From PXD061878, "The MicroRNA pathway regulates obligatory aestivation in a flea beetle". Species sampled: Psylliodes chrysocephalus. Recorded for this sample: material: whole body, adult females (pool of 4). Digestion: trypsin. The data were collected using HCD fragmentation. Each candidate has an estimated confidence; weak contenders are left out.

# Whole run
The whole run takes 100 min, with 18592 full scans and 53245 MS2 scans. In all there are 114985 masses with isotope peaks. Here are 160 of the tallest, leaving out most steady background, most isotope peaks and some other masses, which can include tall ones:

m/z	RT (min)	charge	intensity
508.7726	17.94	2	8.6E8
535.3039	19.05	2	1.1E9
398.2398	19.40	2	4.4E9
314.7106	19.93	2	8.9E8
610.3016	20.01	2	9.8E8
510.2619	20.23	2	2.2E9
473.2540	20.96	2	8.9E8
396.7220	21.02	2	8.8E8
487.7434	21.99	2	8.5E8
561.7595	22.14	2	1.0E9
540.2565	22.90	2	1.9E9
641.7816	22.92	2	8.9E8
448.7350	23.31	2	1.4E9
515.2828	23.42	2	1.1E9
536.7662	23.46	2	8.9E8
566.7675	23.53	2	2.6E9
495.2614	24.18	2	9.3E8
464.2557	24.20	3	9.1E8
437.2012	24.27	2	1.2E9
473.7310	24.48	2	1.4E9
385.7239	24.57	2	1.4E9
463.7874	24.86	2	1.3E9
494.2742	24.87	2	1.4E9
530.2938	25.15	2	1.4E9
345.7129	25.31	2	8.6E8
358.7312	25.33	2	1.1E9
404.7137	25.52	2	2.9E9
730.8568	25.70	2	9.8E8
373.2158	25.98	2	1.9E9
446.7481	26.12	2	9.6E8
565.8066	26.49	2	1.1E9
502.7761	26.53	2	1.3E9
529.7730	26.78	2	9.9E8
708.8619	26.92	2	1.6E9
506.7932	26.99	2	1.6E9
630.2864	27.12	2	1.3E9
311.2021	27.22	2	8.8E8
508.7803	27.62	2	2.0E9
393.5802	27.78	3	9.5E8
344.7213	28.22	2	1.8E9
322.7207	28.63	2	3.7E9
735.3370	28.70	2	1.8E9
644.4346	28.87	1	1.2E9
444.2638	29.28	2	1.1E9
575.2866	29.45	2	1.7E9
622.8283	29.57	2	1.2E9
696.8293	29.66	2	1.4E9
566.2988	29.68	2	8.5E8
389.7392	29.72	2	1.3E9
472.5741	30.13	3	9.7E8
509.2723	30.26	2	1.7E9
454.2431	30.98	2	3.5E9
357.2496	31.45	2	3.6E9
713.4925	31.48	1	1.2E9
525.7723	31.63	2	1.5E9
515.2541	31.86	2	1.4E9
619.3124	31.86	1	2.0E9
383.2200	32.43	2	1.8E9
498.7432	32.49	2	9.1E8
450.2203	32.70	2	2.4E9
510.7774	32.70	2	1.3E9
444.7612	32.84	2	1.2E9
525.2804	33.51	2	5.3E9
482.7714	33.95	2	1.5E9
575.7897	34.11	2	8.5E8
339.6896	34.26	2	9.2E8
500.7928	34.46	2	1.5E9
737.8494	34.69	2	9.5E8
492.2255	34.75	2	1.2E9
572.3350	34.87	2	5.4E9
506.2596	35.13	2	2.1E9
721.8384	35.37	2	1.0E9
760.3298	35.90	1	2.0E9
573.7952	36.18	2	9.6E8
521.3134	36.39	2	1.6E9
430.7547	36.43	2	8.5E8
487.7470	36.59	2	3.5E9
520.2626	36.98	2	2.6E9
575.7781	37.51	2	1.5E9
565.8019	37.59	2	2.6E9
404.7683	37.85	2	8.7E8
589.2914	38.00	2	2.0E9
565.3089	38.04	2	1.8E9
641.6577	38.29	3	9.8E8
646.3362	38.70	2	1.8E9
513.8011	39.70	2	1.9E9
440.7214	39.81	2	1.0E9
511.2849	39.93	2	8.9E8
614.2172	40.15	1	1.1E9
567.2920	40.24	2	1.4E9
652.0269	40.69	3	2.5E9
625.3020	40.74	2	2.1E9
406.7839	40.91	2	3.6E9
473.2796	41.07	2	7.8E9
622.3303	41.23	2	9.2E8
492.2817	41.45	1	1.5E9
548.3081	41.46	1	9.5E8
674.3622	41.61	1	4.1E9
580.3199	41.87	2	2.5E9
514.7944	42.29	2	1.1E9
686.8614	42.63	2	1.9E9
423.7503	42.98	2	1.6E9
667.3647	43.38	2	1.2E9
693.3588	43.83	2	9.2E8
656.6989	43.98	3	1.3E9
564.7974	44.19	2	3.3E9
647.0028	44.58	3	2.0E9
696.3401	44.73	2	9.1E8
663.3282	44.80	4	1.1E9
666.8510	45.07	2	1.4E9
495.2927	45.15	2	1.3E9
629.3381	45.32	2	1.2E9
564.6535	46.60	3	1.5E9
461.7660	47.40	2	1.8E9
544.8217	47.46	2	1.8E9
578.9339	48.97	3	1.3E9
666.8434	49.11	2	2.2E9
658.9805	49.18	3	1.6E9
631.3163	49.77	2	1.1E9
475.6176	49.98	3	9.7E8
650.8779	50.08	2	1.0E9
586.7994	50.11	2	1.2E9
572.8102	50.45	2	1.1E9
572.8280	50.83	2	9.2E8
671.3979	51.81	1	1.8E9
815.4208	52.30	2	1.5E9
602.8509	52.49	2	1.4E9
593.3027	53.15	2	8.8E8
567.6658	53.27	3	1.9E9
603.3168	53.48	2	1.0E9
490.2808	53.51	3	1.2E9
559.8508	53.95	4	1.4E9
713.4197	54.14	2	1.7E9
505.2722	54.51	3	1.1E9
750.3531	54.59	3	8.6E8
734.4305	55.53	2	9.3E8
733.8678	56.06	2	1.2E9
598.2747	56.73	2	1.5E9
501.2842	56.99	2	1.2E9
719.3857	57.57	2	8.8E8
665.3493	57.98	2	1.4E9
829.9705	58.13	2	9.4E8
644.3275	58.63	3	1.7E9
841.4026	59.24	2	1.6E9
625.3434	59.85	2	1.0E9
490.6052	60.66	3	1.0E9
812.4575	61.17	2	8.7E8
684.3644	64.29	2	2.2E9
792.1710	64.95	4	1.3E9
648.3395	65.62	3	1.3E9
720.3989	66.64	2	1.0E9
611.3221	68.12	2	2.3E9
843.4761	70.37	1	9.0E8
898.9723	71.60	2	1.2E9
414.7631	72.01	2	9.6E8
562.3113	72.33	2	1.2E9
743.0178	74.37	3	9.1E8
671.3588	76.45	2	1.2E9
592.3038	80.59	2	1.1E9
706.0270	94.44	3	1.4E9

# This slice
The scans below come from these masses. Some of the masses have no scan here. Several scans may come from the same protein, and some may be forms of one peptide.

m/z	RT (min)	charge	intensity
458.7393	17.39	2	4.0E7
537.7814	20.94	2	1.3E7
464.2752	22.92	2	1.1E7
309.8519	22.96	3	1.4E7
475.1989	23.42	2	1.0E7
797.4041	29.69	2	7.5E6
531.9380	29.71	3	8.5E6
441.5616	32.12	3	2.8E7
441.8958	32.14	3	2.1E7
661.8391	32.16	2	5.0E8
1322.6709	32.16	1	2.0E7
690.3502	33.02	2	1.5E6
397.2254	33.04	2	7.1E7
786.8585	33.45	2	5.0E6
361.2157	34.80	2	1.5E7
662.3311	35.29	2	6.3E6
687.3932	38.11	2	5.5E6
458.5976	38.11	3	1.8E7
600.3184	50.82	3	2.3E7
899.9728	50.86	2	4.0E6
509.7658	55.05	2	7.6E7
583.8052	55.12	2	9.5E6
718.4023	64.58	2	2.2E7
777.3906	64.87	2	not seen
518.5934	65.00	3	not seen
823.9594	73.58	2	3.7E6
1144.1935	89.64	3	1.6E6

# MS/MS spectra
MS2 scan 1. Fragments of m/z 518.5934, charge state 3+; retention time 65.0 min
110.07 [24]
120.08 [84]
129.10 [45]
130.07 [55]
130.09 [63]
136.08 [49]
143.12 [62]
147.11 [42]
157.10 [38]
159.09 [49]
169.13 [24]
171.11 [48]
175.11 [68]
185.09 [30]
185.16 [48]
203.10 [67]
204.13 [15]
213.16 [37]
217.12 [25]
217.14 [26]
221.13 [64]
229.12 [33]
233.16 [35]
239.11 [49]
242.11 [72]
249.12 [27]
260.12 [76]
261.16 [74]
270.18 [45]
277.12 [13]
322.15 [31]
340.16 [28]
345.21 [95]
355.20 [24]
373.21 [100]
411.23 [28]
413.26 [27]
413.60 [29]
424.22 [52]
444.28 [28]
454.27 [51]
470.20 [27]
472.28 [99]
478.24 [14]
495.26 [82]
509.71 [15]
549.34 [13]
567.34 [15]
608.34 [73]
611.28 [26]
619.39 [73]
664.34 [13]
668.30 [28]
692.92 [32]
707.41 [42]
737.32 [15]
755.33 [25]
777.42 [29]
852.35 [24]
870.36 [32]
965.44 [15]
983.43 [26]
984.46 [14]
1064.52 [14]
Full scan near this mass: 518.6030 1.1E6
Interpretation: TFEPDWAVIAYGGK
Assignment confidence: 99%
Alternative assignments: none
Source protein: Lysosomal Pro-X carboxypeptidase (PSYICH_LOCUS9594, A0A9P0GB87)
Interpreted peaks: 147.11: y1 | 204.13: y2 | 261.16: y3 | 424.22: y4 | 495.26: y5 | 608.34: y6 | 707.41: y7 | 249.12: b2 | 129.10: y1-H2O | 130.09: y1-NH3 | 221.13: a2 | 120.08: Imm-F | 136.08: Imm-Y | 159.09: Imm-W

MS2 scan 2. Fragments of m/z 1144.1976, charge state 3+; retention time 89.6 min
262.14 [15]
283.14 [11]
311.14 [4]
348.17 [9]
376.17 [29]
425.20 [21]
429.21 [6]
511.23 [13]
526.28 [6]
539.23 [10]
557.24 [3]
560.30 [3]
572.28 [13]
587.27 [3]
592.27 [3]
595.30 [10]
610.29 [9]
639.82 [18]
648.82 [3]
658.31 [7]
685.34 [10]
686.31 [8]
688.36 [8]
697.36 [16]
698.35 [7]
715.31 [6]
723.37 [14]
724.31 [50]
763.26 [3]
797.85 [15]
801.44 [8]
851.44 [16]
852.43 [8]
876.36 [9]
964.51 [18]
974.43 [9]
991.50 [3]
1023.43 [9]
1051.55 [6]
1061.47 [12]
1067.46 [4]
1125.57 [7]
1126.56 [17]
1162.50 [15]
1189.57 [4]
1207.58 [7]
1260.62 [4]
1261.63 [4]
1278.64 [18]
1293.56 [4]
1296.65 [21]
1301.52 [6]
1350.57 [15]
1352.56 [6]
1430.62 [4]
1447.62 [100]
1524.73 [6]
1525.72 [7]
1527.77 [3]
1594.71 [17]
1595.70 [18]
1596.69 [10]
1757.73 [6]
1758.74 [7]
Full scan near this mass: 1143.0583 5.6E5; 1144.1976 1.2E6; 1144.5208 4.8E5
Interpretation: YPYSVIGAISSSAPMFYFPGMTSC[+57.0215]ELFYDK picked at isotope +2
Assignment confidence: 98%
Alternative assignments: none
Source protein: Lysosomal Pro-X carboxypeptidase (PSYICH_LOCUS9594, A0A9P0GB87)
Interpreted peaks: 262.14: y2 | 425.20: y3 | 572.28: y4 | 685.34: y5 | 974.43: y7 | 1061.47: y8 | 1162.50: y9 | 1293.56: y10 | 1350.57: y11 | 1447.62: y12 | 724.31: y12++ | 1594.71: y13 | 797.85: y13++ | 1757.73: y14 | 610.29: b5 | 723.37: b6 | 851.44: b8 | 964.51: b9 | 1051.55: b10 | 1296.65: b13 | 1524.73: b15 | 1430.62: y12-NH3 | 715.31: y12-H2O++ | 592.27: b5-H2O | 1207.58: b12-H2O | 1278.64: b13-H2O | 283.14: FY-CO internal | 311.14: FY internal | 376.17: PMF internal | 539.23: PMFY internal | 1525.72: b15 M+1 | 1595.70: y13 M+1 | 1758.74: y14 M+1

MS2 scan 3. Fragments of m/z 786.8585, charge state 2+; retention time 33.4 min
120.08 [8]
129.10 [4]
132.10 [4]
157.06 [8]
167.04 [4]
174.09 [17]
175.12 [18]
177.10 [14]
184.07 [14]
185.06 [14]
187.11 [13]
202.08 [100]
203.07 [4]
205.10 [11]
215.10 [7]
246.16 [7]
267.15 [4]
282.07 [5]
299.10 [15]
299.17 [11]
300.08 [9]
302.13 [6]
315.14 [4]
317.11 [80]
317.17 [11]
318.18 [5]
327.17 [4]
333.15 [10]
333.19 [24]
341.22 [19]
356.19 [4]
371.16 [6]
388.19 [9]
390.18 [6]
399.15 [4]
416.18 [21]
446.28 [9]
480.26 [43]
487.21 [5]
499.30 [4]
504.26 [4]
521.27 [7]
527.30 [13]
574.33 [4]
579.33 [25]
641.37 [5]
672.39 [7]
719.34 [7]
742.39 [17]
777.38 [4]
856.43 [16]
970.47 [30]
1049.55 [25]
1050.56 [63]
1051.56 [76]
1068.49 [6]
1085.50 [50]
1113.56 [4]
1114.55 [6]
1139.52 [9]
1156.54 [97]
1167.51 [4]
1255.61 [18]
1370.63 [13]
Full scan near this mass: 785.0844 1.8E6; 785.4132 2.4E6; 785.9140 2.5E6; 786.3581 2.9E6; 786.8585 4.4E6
Interpretation: NSDVADNNYVFSAR picked at isotope +1
Assignment confidence: 99%
Alternative assignments: none
Source protein: Lysosomal Pro-X carboxypeptidase (PSYICH_LOCUS9594, A0A9P0GB87)
Interpreted peaks: 175.12: y1 | 246.16: y2 | 333.19: y3 | 480.26: y4 | 579.33: y5 | 742.39: y6 | 856.43: y7 | 970.47: y8 | 1085.50: y9 | 1156.54: y10 | 1255.61: y11 | 1370.63: y12 | 202.08: b2 | 317.11: b3 | 416.18: b4 | 487.21: b5 | 1139.52: y10-NH3 | 184.07: b2-H2O | 185.06: b2-NH3 | 299.10: b3-H2O | 300.08: b3-NH3 | 399.15: b4-NH3 | 174.09: a2 | 187.11: DV-CO internal | 203.07: SD internal | 215.10: DV internal | 302.13: SDV internal | 120.08: Imm-F

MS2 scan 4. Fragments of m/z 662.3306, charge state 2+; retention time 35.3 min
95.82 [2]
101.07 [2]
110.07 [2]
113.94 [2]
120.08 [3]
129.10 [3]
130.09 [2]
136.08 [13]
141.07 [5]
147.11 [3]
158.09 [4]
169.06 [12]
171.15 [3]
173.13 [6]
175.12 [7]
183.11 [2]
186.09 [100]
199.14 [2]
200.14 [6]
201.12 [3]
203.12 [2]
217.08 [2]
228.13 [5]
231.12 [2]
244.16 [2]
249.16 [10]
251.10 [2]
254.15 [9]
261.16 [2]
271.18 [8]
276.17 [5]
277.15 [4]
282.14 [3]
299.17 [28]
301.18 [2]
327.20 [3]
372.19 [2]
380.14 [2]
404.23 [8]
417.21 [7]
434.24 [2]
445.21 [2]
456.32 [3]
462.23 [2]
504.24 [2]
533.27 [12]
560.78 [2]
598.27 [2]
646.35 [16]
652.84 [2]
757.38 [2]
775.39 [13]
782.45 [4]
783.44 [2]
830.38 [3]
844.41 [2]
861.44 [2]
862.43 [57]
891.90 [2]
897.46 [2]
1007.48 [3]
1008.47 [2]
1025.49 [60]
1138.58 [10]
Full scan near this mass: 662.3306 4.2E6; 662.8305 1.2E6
Interpretation: ANIYSELQ[+0.9840]QTR
Assignment confidence: 95%
Alternative assignments: none
Source protein: Myosin heavy chain, muscle (PSYICH_LOCUS1747, A0A9P0CEG7)
Interpreted peaks: 175.12: y1 | 276.17: y2 | 404.23: y3 | 533.27: y4 | 646.35: y5 | 775.39: y6 | 862.43: y7 | 1025.49: y8 | 1138.58: y9 | 186.09: b2 | 299.17: b3 | 462.23: b4 | 757.38: y6-H2O | 844.41: y7-H2O | 1007.48: y8-H2O | 1008.47: y8-NH3 | 504.24: y8-H2O++ | 560.78: y9-H2O++ | 169.06: b2-NH3 | 282.14: b3-NH3 | 445.21: b4-NH3 | 158.09: a2 | 271.18: a3 | 434.24: a4 | 200.14: NI-CO internal | 217.08: SE internal | 228.13: NI internal | 249.16: IY-CO internal | 251.10: YS internal | 277.15: IY internal | 380.14: YSE internal | 101.07: Imm-Q | 136.08: Imm-Y

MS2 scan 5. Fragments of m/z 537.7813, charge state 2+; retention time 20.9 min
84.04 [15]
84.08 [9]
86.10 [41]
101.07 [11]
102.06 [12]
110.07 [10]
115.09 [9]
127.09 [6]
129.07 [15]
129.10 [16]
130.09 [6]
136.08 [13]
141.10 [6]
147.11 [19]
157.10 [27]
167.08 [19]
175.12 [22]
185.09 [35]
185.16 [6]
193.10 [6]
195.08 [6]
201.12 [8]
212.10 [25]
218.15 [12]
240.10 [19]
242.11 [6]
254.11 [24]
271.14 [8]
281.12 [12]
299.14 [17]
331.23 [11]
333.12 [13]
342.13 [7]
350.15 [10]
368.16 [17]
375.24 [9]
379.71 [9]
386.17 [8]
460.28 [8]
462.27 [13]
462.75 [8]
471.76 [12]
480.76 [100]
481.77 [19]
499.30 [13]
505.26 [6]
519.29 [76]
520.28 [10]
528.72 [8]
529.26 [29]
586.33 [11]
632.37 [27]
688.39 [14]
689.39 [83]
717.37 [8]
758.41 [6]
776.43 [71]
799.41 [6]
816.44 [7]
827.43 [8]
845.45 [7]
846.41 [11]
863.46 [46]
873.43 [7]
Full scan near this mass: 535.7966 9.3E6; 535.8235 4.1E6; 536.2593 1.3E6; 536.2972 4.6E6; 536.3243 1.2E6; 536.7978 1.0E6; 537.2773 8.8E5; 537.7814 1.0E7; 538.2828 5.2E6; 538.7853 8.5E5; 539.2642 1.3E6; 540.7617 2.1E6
Interpretation: GGPSSGLGSSLR
Assignment confidence: 99%
Alternative assignments: none
Source protein: RNA-binding protein lark (PSYICH_LOCUS10622, A0A9P0GBQ2)
Interpreted peaks: 175.12: y1 | 375.24: y3 | 462.27: y4 | 519.29: y5 | 632.37: y6 | 689.39: y7 | 776.43: y8 | 863.46: y9 | 480.76: y10++ | 212.10: b3 | 299.14: b4 | 386.17: b5 | 758.41: y8-H2O | 379.71: y8-H2O++ | 845.45: y9-H2O | 471.76: y10-H2O++ | 281.12: b4-H2O | 368.16: b5-H2O | 271.14: a4 | 157.10: PS-CO internal | 167.08: PS-H2O internal | 185.09: PS internal | 201.12: SL internal | 242.11: GPS internal | 86.10: Imm-L/I

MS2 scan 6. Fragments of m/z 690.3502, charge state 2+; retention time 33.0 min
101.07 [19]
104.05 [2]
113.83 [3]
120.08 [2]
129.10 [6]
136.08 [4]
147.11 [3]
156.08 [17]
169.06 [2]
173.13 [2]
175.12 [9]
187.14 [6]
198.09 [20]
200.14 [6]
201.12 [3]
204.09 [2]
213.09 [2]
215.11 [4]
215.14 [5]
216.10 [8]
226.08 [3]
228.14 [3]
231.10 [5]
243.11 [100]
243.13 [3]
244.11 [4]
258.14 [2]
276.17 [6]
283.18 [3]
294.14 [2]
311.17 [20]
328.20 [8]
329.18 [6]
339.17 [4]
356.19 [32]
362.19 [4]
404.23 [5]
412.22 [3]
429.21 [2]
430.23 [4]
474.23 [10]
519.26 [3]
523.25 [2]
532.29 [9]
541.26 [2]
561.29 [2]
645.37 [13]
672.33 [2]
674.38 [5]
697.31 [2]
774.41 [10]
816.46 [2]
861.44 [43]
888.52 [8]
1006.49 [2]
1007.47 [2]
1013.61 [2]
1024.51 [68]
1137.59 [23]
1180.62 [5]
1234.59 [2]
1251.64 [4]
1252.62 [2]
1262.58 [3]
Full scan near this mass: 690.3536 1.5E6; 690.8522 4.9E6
Against scan 4, this peptide measures about 56.04 Da heavier. Recurring here: scan 4's y1, y2 and y3.
Interpretation: [+57.0215]-ANIYSELQQTR
Assignment confidence: 80%
Alternative assignments: none
Source protein: Myosin heavy chain, muscle (PSYICH_LOCUS1747, A0A9P0CEG7), if the peptide is right
Interpreted peaks: 175.12: y1 | 276.17: y2 | 404.23: y3 | 532.29: y4 | 645.37: y5 | 774.41: y6 | 861.44: y7 | 1024.51: y8 | 1137.59: y9 | 1251.64: y10 | 243.11: b2 | 356.19: b3 | 519.26: b4 | 1006.49: y8-H2O | 1007.47: y8-NH3 | 226.08: b2-NH3 | 339.17: b3-NH3 | 101.07: a1 | 215.11: a2 | 328.20: a3 | 200.14: NI-CO internal | 228.14: NI internal | 136.08: Imm-Y

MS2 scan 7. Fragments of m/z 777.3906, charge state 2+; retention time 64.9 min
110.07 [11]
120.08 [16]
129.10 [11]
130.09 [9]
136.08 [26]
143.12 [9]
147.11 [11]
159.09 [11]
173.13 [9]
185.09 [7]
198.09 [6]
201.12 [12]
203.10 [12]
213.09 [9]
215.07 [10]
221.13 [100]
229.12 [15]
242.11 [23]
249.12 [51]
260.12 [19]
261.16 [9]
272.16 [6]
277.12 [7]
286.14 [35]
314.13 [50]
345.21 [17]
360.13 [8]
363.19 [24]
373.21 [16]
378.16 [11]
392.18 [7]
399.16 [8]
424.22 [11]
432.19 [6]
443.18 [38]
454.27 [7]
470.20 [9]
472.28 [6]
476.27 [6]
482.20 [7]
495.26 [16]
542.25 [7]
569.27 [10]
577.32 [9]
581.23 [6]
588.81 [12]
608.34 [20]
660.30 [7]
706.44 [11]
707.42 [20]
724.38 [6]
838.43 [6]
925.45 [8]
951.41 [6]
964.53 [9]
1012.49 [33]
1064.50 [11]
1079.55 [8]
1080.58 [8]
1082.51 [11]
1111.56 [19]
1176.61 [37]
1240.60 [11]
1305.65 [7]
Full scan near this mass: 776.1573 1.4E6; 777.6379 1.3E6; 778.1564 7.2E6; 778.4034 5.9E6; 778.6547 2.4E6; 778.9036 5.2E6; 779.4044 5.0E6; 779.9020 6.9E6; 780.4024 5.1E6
Same neutral mass as scan 1, at another charge and at about the same time. Shared peaks include scan 1's b2, y1, y3, y4, y5, y6 and y7.
Interpretation: TFEPDWAVIAYGGK
Assignment confidence: 90%
Alternative assignments: none
Source protein: Lysosomal Pro-X carboxypeptidase (PSYICH_LOCUS9594, A0A9P0GB87)
Interpreted peaks: 147.11: y1 | 261.16: y3 | 424.22: y4 | 495.26: y5 | 608.34: y6 | 707.42: y7 | 964.53: y9 | 1079.55: y10 | 1176.61: y11 | 588.81: y11++ | 1305.65: y12 | 249.12: b2 | 378.16: b3 | 129.10: y1-H2O | 130.09: y1-NH3 | 221.13: a2 | 185.09: PD-CO internal | 213.09: PD internal | 277.12: FE internal | 399.16: PDW internal | 470.20: PDWA internal | 569.27: PDWAV internal | 120.08: Imm-F | 136.08: Imm-Y | 159.09: Imm-W

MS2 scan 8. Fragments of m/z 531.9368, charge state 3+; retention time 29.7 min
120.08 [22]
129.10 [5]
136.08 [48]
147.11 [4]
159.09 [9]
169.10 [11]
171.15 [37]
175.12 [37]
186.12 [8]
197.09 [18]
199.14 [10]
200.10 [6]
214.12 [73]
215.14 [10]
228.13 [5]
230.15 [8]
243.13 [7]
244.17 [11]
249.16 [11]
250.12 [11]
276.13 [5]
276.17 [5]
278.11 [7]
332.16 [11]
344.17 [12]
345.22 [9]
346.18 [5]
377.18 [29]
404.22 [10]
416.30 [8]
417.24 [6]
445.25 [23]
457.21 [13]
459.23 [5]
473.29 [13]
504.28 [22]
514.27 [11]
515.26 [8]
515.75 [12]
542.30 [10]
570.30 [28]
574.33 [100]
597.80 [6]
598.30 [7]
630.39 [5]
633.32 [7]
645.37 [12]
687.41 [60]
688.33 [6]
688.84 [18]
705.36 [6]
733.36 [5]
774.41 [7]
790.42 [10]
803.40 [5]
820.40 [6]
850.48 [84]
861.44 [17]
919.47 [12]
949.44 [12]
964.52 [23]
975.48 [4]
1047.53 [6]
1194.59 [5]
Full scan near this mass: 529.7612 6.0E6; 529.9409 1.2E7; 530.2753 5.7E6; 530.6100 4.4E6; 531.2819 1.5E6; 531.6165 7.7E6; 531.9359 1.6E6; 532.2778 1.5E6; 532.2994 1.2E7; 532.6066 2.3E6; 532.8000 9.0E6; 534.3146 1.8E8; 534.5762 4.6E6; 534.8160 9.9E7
Compared with scan 4, the neutral mass is about 270.14 Da heavier. Shared peaks include scan 4's y1, y2 and y3.
Interpretation: DRANIYSELQQTR
Assignment confidence: 99%
Alternative assignments: none
Source protein: Myosin heavy chain, muscle (PSYICH_LOCUS1747, A0A9P0CEG7)
Interpreted peaks: 175.12: y1 | 276.17: y2 | 404.22: y3 | 645.37: y5 | 774.41: y6 | 861.44: y7 | 457.21: b4 | 570.30: b5 | 733.36: b6 | 820.40: b7 | 949.44: b8 | 514.27: y4-H2O | 515.26: y4-NH3 | 542.30: a5 | 136.08: Imm-Y
Likely co-fragmented peptide: VNYITQGLR/2 at m/z 532.30, with 214.12: b2 | 345.22: y3 | 377.18: b3 | 473.29: y4 | 574.33: y5 | 687.41: y6 | 850.48: y7 | 964.52: y8

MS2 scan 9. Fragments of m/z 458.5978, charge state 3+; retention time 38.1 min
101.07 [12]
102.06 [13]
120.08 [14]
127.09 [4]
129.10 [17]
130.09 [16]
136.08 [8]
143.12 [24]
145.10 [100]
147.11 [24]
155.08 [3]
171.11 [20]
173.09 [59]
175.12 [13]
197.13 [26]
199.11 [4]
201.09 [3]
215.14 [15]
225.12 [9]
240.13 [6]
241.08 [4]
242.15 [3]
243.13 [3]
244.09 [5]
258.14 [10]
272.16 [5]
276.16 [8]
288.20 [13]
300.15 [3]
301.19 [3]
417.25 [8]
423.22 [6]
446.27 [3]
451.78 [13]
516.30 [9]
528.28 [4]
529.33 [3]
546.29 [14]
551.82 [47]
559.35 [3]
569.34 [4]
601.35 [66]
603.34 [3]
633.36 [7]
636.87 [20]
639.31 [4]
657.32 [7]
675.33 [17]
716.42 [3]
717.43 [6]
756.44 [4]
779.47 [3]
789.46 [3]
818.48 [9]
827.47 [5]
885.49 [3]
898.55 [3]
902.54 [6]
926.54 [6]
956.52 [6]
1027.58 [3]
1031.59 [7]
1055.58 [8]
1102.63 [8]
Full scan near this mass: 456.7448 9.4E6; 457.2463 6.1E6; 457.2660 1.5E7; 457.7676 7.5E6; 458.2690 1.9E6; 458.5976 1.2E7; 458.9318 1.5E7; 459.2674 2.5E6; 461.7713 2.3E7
Interpretation: TAVAELRPLFEK
Assignment confidence: 99%
Alternative assignments: none
Source protein: RNA-binding protein lark (PSYICH_LOCUS10622, A0A9P0GBQ2)
Interpreted peaks: 147.11: y1 | 276.16: y2 | 423.22: y3 | 633.36: y5 | 789.46: y6 | 902.54: y7 | 451.78: y7++ | 1031.59: y8 | 516.30: y8++ | 1102.63: y9 | 551.82: y9++ | 601.35: y10++ | 636.87: y11++ | 173.09: b2 | 272.16: b3 | 129.10: y1-H2O | 130.09: y1-NH3 | 258.14: y2-H2O | 155.08: b2-H2O | 145.10: a2 | 143.12: AV-CO internal | 171.11: AV internal | 201.09: AE internal | 215.14: EL-CO internal | 225.12: EL-H2O internal | 242.15: AVA internal | 243.13: EL internal | 300.15: VAE internal | 102.06: Imm-E | 120.08: Imm-F

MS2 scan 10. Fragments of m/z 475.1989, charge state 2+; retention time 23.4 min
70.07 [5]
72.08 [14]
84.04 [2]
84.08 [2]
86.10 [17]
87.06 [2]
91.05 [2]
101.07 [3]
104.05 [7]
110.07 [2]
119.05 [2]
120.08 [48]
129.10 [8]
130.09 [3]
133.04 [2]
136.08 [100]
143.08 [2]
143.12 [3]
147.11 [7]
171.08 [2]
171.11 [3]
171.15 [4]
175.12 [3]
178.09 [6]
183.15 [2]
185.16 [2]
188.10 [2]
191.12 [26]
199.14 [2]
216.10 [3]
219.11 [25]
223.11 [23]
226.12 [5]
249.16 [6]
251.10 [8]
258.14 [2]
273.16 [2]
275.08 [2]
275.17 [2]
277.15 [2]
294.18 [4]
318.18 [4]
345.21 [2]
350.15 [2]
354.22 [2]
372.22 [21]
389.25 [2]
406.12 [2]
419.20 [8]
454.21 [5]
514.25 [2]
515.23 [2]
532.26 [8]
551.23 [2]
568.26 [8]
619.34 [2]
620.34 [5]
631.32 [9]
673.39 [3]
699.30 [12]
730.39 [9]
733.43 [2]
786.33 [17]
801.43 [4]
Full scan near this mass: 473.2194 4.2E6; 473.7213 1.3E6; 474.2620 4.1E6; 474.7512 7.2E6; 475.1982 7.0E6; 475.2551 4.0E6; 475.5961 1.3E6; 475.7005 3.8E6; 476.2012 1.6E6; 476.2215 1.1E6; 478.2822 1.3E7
Interpretation: YSMNC[+57.0215]FK
Assignment confidence: 99%
Alternative assignments: none
Source protein: Lysosomal Pro-X carboxypeptidase (PSYICH_LOCUS9594, A0A9P0GB87)
Interpreted peaks: 147.11: y1 | 294.18: y2 | 454.21: y3 | 568.26: y4 | 699.30: y5 | 350.15: y5++ | 786.33: y6 | 251.10: b2 | 129.10: y1-H2O | 130.09: y1-NH3 | 277.15: y2-NH3 | 551.23: y4-NH3 | 223.11: a2 | 275.08: NC[+57.0215] internal | 406.12: MNC[+57.0215] internal | 84.08: Imm-K-NH3 | 87.06: Imm-N | 104.05: Imm-M | 120.08: Imm-F | 133.04: Imm-C(cam) | 136.08: Imm-Y

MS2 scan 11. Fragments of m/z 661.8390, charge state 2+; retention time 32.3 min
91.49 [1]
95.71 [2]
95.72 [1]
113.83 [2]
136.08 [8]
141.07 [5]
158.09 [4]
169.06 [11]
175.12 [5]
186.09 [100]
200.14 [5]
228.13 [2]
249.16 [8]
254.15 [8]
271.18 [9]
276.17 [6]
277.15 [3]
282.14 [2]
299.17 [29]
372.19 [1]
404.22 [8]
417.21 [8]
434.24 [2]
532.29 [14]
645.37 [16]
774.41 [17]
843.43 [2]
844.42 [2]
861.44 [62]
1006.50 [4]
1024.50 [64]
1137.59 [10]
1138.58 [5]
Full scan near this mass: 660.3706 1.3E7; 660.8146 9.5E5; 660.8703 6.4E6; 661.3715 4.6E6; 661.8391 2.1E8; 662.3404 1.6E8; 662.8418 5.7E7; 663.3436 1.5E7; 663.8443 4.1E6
Against scan 4, this peptide measures about 0.98 Da lighter. The peaks in common include scan 4's b2, b3, y1, y2 and y3. Shifted by that mass: scan 4's y4 to 532.29, y5 to 645.37, y6 to 774.41, y7 to 861.44, y8 to 1024.50.
Interpretation: ANIYSELQQTR
Assignment confidence: 99%
Alternative assignments: none
Source protein: Myosin heavy chain, muscle (PSYICH_LOCUS1747, A0A9P0CEG7)
Interpreted peaks: 175.12: y1 | 276.17: y2 | 404.22: y3 | 532.29: y4 | 645.37: y5 | 774.41: y6 | 861.44: y7 | 1024.50: y8 | 1137.59: y9 | 186.09: b2 | 299.17: b3 | 843.43: y7-H2O | 844.42: y7-NH3 | 1006.50: y8-H2O | 169.06: b2-NH3 | 282.14: b3-NH3 | 158.09: a2 | 271.18: a3 | 200.14: NI-CO internal | 228.13: NI internal | 249.16: IY-CO internal | 277.15: IY internal | 136.08: Imm-Y

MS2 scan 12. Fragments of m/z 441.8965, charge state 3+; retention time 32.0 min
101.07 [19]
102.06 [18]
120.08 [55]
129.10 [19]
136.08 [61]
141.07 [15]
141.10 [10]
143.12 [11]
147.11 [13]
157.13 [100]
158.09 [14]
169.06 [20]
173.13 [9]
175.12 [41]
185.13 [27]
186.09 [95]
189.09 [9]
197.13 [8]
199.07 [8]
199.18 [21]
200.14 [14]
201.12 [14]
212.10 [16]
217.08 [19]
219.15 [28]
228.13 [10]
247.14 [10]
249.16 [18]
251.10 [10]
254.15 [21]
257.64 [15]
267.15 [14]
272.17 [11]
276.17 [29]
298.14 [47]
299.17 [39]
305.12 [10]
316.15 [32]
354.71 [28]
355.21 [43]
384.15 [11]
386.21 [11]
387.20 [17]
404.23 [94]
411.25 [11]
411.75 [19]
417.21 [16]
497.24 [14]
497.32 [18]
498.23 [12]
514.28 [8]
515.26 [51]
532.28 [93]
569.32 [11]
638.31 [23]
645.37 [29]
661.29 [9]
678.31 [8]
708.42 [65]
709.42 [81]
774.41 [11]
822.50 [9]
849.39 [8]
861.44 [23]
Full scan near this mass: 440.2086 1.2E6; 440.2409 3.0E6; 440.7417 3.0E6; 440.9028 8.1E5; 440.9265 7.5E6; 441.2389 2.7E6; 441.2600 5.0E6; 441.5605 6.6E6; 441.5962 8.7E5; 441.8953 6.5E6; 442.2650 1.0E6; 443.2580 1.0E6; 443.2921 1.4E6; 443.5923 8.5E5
Interpretation: ANIYSELQQTR picked at isotope +1
Assignment confidence: 99%
Alternative assignments: none
Source protein: Myosin heavy chain, muscle (PSYICH_LOCUS1747, A0A9P0CEG7)
Interpreted peaks: 175.12: y1 | 276.17: y2 | 404.23: y3 | 532.28: y4 | 645.37: y5 | 774.41: y6 | 861.44: y7 | 186.09: b2 | 299.17: b3 | 678.31: b6 | 386.21: y3-H2O | 387.20: y3-NH3 | 514.28: y4-H2O | 515.26: y4-NH3 | 257.64: y4-H2O++ | 169.06: b2-NH3 | 661.29: b6-NH3 | 158.09: a2 | 189.09: SE-CO internal | 199.07: SE-H2O internal | 200.14: NI-CO internal | 217.08: SE internal | 228.13: NI internal | 251.10: YS internal | 101.07: Imm-Q | 102.06: Imm-E | 136.08: Imm-Y

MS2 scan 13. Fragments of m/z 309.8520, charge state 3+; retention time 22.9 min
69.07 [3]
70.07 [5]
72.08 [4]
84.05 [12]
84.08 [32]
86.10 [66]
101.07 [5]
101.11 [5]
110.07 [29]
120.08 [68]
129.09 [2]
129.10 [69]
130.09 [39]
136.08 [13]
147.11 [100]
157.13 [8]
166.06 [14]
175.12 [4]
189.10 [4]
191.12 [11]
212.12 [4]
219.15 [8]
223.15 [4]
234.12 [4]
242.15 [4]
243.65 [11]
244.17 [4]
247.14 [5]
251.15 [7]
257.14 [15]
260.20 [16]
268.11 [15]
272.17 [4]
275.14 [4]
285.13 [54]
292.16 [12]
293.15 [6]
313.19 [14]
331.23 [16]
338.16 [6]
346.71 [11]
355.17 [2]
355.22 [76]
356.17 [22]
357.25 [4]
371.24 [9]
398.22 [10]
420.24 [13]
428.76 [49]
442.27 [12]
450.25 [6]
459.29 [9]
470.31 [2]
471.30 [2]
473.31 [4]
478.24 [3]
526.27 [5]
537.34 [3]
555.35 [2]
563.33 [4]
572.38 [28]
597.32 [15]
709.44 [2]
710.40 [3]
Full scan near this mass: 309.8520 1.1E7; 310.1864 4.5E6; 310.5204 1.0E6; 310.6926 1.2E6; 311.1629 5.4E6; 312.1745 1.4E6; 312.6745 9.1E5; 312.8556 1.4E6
Interpretation: AFHIQAIK
Assignment confidence: 99%
Alternative assignments: none
Source protein: Lysosomal Pro-X carboxypeptidase (PSYICH_LOCUS9594, A0A9P0GB87)
Interpreted peaks: 147.11: y1 | 260.20: y2 | 331.23: y3 | 459.29: y4 | 572.38: y5 | 709.44: y6 | 355.22: y6++ | 428.76: y7++ | 356.17: b3 | 597.32: b5 | 129.10: y1-H2O | 130.09: y1-NH3 | 442.27: y4-NH3 | 555.35: y5-NH3 | 346.71: y6-NH3++ | 420.24: y7-NH3++ | 338.16: b3-H2O | 191.12: a2 | 223.15: HI-CO internal | 242.15: IQ internal | 251.15: HI internal | 257.14: FH-CO internal | 285.13: FH internal | 313.19: IQA internal | 398.22: FHI internal | 450.25: HIQA internal | 526.27: FHIQ internal | 84.05: Imm-Q-NH3 | 84.08: Imm-K-NH3 | 86.10: Imm-L/I | 101.07: Imm-Q | 101.11: Imm-K | 110.07: Imm-H | 120.08: Imm-F

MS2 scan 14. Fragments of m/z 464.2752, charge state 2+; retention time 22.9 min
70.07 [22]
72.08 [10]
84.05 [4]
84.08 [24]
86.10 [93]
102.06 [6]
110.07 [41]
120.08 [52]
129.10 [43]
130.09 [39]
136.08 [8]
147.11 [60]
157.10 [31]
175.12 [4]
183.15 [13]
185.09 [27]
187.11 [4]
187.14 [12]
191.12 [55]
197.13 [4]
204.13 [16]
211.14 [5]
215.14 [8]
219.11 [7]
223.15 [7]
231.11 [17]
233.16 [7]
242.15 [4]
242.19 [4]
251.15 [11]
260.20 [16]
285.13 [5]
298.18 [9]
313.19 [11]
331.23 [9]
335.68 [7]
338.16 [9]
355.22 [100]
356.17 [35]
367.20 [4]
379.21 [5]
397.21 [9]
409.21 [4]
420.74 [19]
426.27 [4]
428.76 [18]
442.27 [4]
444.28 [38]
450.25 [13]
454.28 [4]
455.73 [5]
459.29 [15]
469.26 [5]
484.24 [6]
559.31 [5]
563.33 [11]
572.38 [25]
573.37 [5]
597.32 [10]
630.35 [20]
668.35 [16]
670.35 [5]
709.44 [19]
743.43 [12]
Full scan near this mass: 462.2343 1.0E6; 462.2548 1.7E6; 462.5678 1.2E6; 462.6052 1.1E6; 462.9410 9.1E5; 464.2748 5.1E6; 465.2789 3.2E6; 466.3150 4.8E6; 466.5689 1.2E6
Same neutral mass as scan 13, at another charge and at about the same time. Recurring here: scan 13's y1, y2, y3, y4, y5, y6, y6++ and y7++.
Interpretation: AFHIQAIK
Assignment confidence: 99%
Alternative assignments: none
Source protein: Lysosomal Pro-X carboxypeptidase (PSYICH_LOCUS9594, A0A9P0GB87)
Interpreted peaks: 147.11: y1 | 260.20: y2 | 331.23: y3 | 459.29: y4 | 572.38: y5 | 709.44: y6 | 355.22: y6++ | 428.76: y7++ | 219.11: b2 | 356.17: b3 | 469.26: b4 | 597.32: b5 | 668.35: b6 | 129.10: y1-H2O | 130.09: y1-NH3 | 242.19: y2-H2O | 442.27: y4-NH3 | 338.16: b3-H2O | 191.12: a2 | 223.15: HI-CO internal | 242.15: IQ internal | 251.15: HI internal | 285.13: FH internal | 313.19: IQA internal | 379.21: HIQ internal | 426.27: IQAI internal | 450.25: HIQA internal | 84.05: Imm-Q-NH3 | 84.08: Imm-K-NH3 | 86.10: Imm-L/I | 110.07: Imm-H | 120.08: Imm-F

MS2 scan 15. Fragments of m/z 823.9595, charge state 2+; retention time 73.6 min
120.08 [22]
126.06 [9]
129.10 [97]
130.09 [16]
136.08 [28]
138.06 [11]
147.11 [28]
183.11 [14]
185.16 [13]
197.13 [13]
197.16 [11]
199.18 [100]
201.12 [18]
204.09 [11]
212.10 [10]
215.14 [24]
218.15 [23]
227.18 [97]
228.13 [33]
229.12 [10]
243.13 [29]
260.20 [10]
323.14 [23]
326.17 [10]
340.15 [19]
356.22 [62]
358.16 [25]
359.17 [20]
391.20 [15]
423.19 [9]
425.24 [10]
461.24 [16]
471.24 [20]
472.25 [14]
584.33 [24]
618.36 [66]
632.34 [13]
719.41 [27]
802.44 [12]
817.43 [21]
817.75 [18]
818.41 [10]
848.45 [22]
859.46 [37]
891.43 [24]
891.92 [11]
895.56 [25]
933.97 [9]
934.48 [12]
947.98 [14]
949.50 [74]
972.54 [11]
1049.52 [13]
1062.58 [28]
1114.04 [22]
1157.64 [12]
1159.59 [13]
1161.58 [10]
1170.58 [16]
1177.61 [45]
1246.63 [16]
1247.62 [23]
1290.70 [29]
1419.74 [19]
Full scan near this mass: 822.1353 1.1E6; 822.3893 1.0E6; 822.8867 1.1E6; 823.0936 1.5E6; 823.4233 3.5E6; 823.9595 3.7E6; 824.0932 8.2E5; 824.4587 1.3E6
Interpretation: LLELDITETPNFIK picked at isotope +1
Assignment confidence: 99%
Alternative assignments: none
Source protein: Alanine--tRNA ligase (PSYICH_LOCUS10802, A0A9P0GF61)
Interpreted peaks: 147.11: y1 | 260.20: y2 | 618.36: y5 | 719.41: y6 | 848.45: y7 | 949.50: y8 | 1062.58: y9 | 1177.61: y10 | 1290.70: y11 | 1419.74: y12 | 227.18: b2 | 356.22: b3 | 584.33: b5 | 129.10: y1-H2O | 130.09: y1-NH3 | 1159.59: y10-H2O | 199.18: a2 | 197.13: IT-H2O internal | 212.10: PN internal | 215.14: IT internal | 243.13: LE internal | 340.15: ELD-H2O internal | 358.16: ELD internal | 359.17: PNF internal | 471.24: LELD internal | 472.25: PNFI internal | 120.08: Imm-F

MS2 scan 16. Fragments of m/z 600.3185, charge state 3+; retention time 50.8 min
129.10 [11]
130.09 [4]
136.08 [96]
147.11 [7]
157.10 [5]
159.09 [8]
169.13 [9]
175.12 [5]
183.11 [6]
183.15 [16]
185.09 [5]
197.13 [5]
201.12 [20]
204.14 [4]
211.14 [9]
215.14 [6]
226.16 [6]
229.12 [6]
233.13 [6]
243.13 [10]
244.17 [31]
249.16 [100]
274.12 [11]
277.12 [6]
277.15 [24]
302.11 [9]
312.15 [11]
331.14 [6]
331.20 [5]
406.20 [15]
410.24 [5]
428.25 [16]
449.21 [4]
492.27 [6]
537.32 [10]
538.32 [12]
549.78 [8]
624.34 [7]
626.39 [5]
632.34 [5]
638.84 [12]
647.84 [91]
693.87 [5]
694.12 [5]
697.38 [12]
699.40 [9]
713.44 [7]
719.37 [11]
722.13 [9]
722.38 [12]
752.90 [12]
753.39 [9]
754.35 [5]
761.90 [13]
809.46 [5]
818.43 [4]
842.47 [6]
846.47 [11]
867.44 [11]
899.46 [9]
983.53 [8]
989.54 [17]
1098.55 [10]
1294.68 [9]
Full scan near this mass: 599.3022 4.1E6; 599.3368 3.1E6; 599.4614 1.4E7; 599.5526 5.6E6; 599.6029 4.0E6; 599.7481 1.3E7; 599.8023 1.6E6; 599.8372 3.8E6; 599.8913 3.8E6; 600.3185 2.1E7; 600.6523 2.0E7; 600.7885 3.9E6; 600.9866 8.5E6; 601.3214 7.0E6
Interpretation: YIEVPVDHFSALPSPK
Assignment confidence: 99%
Alternative assignments: none
Source protein: Lysosomal Pro-X carboxypeptidase (PSYICH_LOCUS9594, A0A9P0GB87)
Interpreted peaks: 147.11: y1 | 244.17: y2 | 331.20: y3 | 428.25: y4 | 699.40: y7 | 846.47: y8 | 983.53: y9 | 492.27: y9++ | 1098.55: y10 | 549.78: y10++ | 1294.68: y12 | 647.84: y12++ | 697.38: y13++ | 761.90: y14++ | 818.43: y15++ | 277.15: b2 | 406.20: b3 | 129.10: y1-H2O | 130.09: y1-NH3 | 226.16: y2-H2O | 157.10: y3-H2O++ | 410.24: y4-H2O | 638.84: y12-H2O++ | 752.90: y14-H2O++ | 753.39: y14-NH3++ | 249.16: a2 | 169.13: VP-CO internal | 183.15: LP-CO internal | 185.09: PS internal | 197.13: VP internal | 201.12: EV-CO internal | 211.14: LP internal | 215.14: IE-CO internal | 229.12: EV internal | 243.13: IE internal | 312.15: PVD internal | 449.21: PVDH internal | 136.08: Imm-Y

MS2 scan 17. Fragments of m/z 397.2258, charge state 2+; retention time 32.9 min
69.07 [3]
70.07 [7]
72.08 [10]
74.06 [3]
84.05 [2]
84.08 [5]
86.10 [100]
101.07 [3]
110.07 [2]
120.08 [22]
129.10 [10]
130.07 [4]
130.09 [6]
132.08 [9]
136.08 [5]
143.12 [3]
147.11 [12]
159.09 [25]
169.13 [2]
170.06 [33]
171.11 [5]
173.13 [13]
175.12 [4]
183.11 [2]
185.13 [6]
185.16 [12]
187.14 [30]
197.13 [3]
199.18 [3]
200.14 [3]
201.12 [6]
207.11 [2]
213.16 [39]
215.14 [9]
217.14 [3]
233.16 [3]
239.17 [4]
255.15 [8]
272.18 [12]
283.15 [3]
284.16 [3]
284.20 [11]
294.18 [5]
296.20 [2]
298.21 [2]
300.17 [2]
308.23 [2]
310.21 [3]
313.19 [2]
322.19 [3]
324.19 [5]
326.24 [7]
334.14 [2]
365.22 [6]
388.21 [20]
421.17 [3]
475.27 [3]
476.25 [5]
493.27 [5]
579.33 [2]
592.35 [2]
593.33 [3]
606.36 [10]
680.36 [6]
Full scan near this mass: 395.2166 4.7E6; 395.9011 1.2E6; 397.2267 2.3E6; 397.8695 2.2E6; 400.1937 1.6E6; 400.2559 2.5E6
Interpretation: ISFDAIK
Assignment confidence: 40%
Alternative assignments: none
Source protein: Protein-tyrosine-phosphatase (PSYICH_LOCUS12239, A0A9P0GFK1), if the peptide is right
Interpreted peaks: 147.11: y1 | 593.33: y5 | 680.36: y6 | 201.12: b2 | 129.10: y1-H2O | 130.09: y1-NH3 | 183.11: b2-H2O | 173.13: a2 | 334.14: FDA internal | 421.17: SFDA internal | 84.08: Imm-K-NH3 | 86.10: Imm-L/I | 120.08: Imm-F

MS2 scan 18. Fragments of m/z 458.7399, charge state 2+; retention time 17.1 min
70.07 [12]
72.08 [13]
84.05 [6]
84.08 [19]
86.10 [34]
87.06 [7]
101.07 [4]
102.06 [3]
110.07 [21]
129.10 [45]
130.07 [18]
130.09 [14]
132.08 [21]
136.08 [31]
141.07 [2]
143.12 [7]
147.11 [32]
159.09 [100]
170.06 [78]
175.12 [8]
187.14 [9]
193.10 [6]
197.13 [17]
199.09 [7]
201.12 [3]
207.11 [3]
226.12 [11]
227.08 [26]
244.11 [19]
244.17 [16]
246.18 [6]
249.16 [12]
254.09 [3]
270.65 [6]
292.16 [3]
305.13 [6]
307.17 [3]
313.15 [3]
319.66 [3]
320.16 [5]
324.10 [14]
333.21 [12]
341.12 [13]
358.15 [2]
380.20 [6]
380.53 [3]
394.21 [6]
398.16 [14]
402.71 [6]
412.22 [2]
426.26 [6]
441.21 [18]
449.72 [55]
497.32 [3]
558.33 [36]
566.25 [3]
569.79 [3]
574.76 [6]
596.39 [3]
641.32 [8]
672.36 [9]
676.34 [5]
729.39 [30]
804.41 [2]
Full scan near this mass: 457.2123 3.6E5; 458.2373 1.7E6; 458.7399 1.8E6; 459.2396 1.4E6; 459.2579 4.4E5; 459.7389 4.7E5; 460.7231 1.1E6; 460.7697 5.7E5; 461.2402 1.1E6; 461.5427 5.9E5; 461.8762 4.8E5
Interpretation: none found

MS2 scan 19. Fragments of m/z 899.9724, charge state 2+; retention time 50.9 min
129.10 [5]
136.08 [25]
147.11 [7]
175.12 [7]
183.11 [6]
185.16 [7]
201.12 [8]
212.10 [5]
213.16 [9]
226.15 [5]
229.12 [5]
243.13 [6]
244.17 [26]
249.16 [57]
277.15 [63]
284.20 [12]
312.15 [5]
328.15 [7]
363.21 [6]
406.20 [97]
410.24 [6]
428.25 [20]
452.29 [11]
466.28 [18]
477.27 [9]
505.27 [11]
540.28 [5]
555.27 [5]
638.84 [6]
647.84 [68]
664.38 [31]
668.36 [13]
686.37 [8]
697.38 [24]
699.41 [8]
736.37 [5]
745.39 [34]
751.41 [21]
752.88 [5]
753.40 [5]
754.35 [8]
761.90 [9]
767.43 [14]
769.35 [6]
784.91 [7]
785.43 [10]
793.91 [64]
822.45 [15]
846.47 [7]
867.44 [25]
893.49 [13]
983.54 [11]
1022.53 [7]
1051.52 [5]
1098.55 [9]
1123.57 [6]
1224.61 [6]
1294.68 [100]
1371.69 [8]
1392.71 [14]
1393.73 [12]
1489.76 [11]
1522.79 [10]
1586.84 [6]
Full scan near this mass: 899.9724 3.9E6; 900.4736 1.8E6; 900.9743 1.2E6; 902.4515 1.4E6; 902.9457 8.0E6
The same neutral mass as scan 16, in a different charge state and at about the same time. Recurring here: that scan's y7, y8, y9, y10, y12, y12++, y13++ and y14++.
Interpretation: YIEVPVDHFSALPSPK
Assignment confidence: 99%
Alternative assignments: none
Source protein: Lysosomal Pro-X carboxypeptidase (PSYICH_LOCUS9594, A0A9P0GB87)
Interpreted peaks: 147.11: y1 | 244.17: y2 | 428.25: y4 | 699.41: y7 | 846.47: y8 | 983.54: y9 | 1098.55: y10 | 1294.68: y12 | 647.84: y12++ | 697.38: y13++ | 1522.79: y14 | 761.90: y14++ | 277.15: b2 | 406.20: b3 | 505.27: b4 | 1371.69: b12 | 129.10: y1-H2O | 226.15: y2-H2O | 410.24: y4-H2O | 638.84: y12-H2O++ | 249.16: a2 | 477.27: a4 | 201.12: EV-CO internal | 229.12: EV internal | 243.13: IE internal | 312.15: PVD internal | 136.08: Imm-Y

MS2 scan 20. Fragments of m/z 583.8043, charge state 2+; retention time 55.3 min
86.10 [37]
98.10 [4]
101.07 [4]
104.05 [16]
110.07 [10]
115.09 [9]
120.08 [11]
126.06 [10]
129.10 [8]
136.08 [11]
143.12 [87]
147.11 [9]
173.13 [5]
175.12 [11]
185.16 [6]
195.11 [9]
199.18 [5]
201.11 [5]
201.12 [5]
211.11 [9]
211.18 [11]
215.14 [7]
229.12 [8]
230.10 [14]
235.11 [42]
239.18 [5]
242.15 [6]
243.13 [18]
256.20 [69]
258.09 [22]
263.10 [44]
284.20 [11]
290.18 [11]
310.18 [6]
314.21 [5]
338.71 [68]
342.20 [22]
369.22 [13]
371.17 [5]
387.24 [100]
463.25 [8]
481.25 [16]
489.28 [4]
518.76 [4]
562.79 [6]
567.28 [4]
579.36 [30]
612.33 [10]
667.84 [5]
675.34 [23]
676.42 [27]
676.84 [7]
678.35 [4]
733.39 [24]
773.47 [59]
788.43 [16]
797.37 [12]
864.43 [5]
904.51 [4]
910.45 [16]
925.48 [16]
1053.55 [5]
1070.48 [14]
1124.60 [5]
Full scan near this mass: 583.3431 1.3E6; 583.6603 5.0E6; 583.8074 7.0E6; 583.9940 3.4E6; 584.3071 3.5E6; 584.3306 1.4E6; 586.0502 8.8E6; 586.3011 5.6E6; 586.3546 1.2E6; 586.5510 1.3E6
Interpretation: DFMPPPLPPR
Assignment confidence: 99%
Alternative assignments: none
Source protein: RNA-binding protein lark (PSYICH_LOCUS10622, A0A9P0GBQ2)
Interpreted peaks: 175.12: y1 | 369.22: y3 | 579.36: y5 | 290.18: y5++ | 338.71: y6++ | 773.47: y7 | 387.24: y7++ | 904.51: y8 | 263.10: b2 | 235.11: a2 | 195.11: PP internal | 86.10: Imm-L/I | 104.05: Imm-M | 120.08: Imm-F

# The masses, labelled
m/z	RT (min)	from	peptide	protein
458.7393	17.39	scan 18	no label	-
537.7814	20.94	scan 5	GGPSSGLGSSLR	RNA-binding protein lark (A0A9P0GBQ2)
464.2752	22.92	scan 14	AFHIQAIK	Lysosomal Pro-X carboxypeptidase (A0A9P0GB87)
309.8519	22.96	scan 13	AFHIQAIK	Lysosomal Pro-X carboxypeptidase (A0A9P0GB87)
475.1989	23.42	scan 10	YSMNC[+57.0215]FK	Lysosomal Pro-X carboxypeptidase (A0A9P0GB87)
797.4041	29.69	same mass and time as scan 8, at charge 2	DRANIYSELQQTR	Myosin heavy chain, muscle (A0A9P0CEG7)
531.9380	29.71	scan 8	DRANIYSELQQTR	Myosin heavy chain, muscle (A0A9P0CEG7)
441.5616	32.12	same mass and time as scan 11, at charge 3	ANIYSELQQTR	Myosin heavy chain, muscle (A0A9P0CEG7)
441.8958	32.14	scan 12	ANIYSELQQTR picked at isotope +1	Myosin heavy chain, muscle (A0A9P0CEG7)
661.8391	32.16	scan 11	ANIYSELQQTR	Myosin heavy chain, muscle (A0A9P0CEG7)
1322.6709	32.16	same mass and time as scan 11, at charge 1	ANIYSELQQTR	Myosin heavy chain, muscle (A0A9P0CEG7)
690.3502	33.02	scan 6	[+57.0215]-ANIYSELQQTR (uncertain)	Myosin heavy chain, muscle (A0A9P0CEG7), if the peptide is right
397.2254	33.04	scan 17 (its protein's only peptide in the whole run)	ISFDAIK (only a guess)	Protein-tyrosine-phosphatase (A0A9P0GFK1), if the peptide is right (rests on one peptide)
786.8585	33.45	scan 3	NSDVADNNYVFSAR picked at isotope +1	Lysosomal Pro-X carboxypeptidase (A0A9P0GB87)
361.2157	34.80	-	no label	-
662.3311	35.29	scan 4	ANIYSELQ[+0.9840]QTR	Myosin heavy chain, muscle (A0A9P0CEG7)
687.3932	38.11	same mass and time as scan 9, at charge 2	TAVAELRPLFEK	RNA-binding protein lark (A0A9P0GBQ2)
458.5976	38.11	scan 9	TAVAELRPLFEK	RNA-binding protein lark (A0A9P0GBQ2)
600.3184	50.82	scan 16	YIEVPVDHFSALPSPK	Lysosomal Pro-X carboxypeptidase (A0A9P0GB87)
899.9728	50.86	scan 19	YIEVPVDHFSALPSPK	Lysosomal Pro-X carboxypeptidase (A0A9P0GB87)
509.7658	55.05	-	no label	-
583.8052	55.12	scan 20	DFMPPPLPPR	RNA-binding protein lark (A0A9P0GBQ2)
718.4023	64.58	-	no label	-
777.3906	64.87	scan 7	TFEPDWAVIAYGGK	Lysosomal Pro-X carboxypeptidase (A0A9P0GB87)
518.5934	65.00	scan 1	TFEPDWAVIAYGGK	Lysosomal Pro-X carboxypeptidase (A0A9P0GB87)
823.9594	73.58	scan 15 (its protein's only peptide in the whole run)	LLELDITETPNFIK picked at isotope +1	Alanine--tRNA ligase (A0A9P0GF61) (rests on one peptide)
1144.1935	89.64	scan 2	YPYSVIGAISSSAPMFYFPGMTSC[+57.0215]ELFYDK picked at isotope +2	Lysosomal Pro-X carboxypeptidase (A0A9P0GB87)

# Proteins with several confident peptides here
- Scans 1, 2, 3, 7, 10, 13, 14, 16 and 19: 6 peptides of Lysosomal Pro-X carboxypeptidase (PSYICH_LOCUS9594, A0A9P0GB87). These scans cover residues 35-50, 179-208, 378-384, 390-403 and 450-471 of its 477 residues.
- Scans 4, 8, 11 and 12: 2 peptides of Myosin heavy chain, muscle (PSYICH_LOCUS1747, A0A9P0CEG7). These scans cover residues 1217-1229 of its 1948 residues. Scan 6 may belong here too.
- Scans 5, 9 and 20: 3 peptides of RNA-binding protein lark (PSYICH_LOCUS10622, A0A9P0GBQ2). These scans cover residues 21-32, 268-277 and 291-302 of its 362 residues.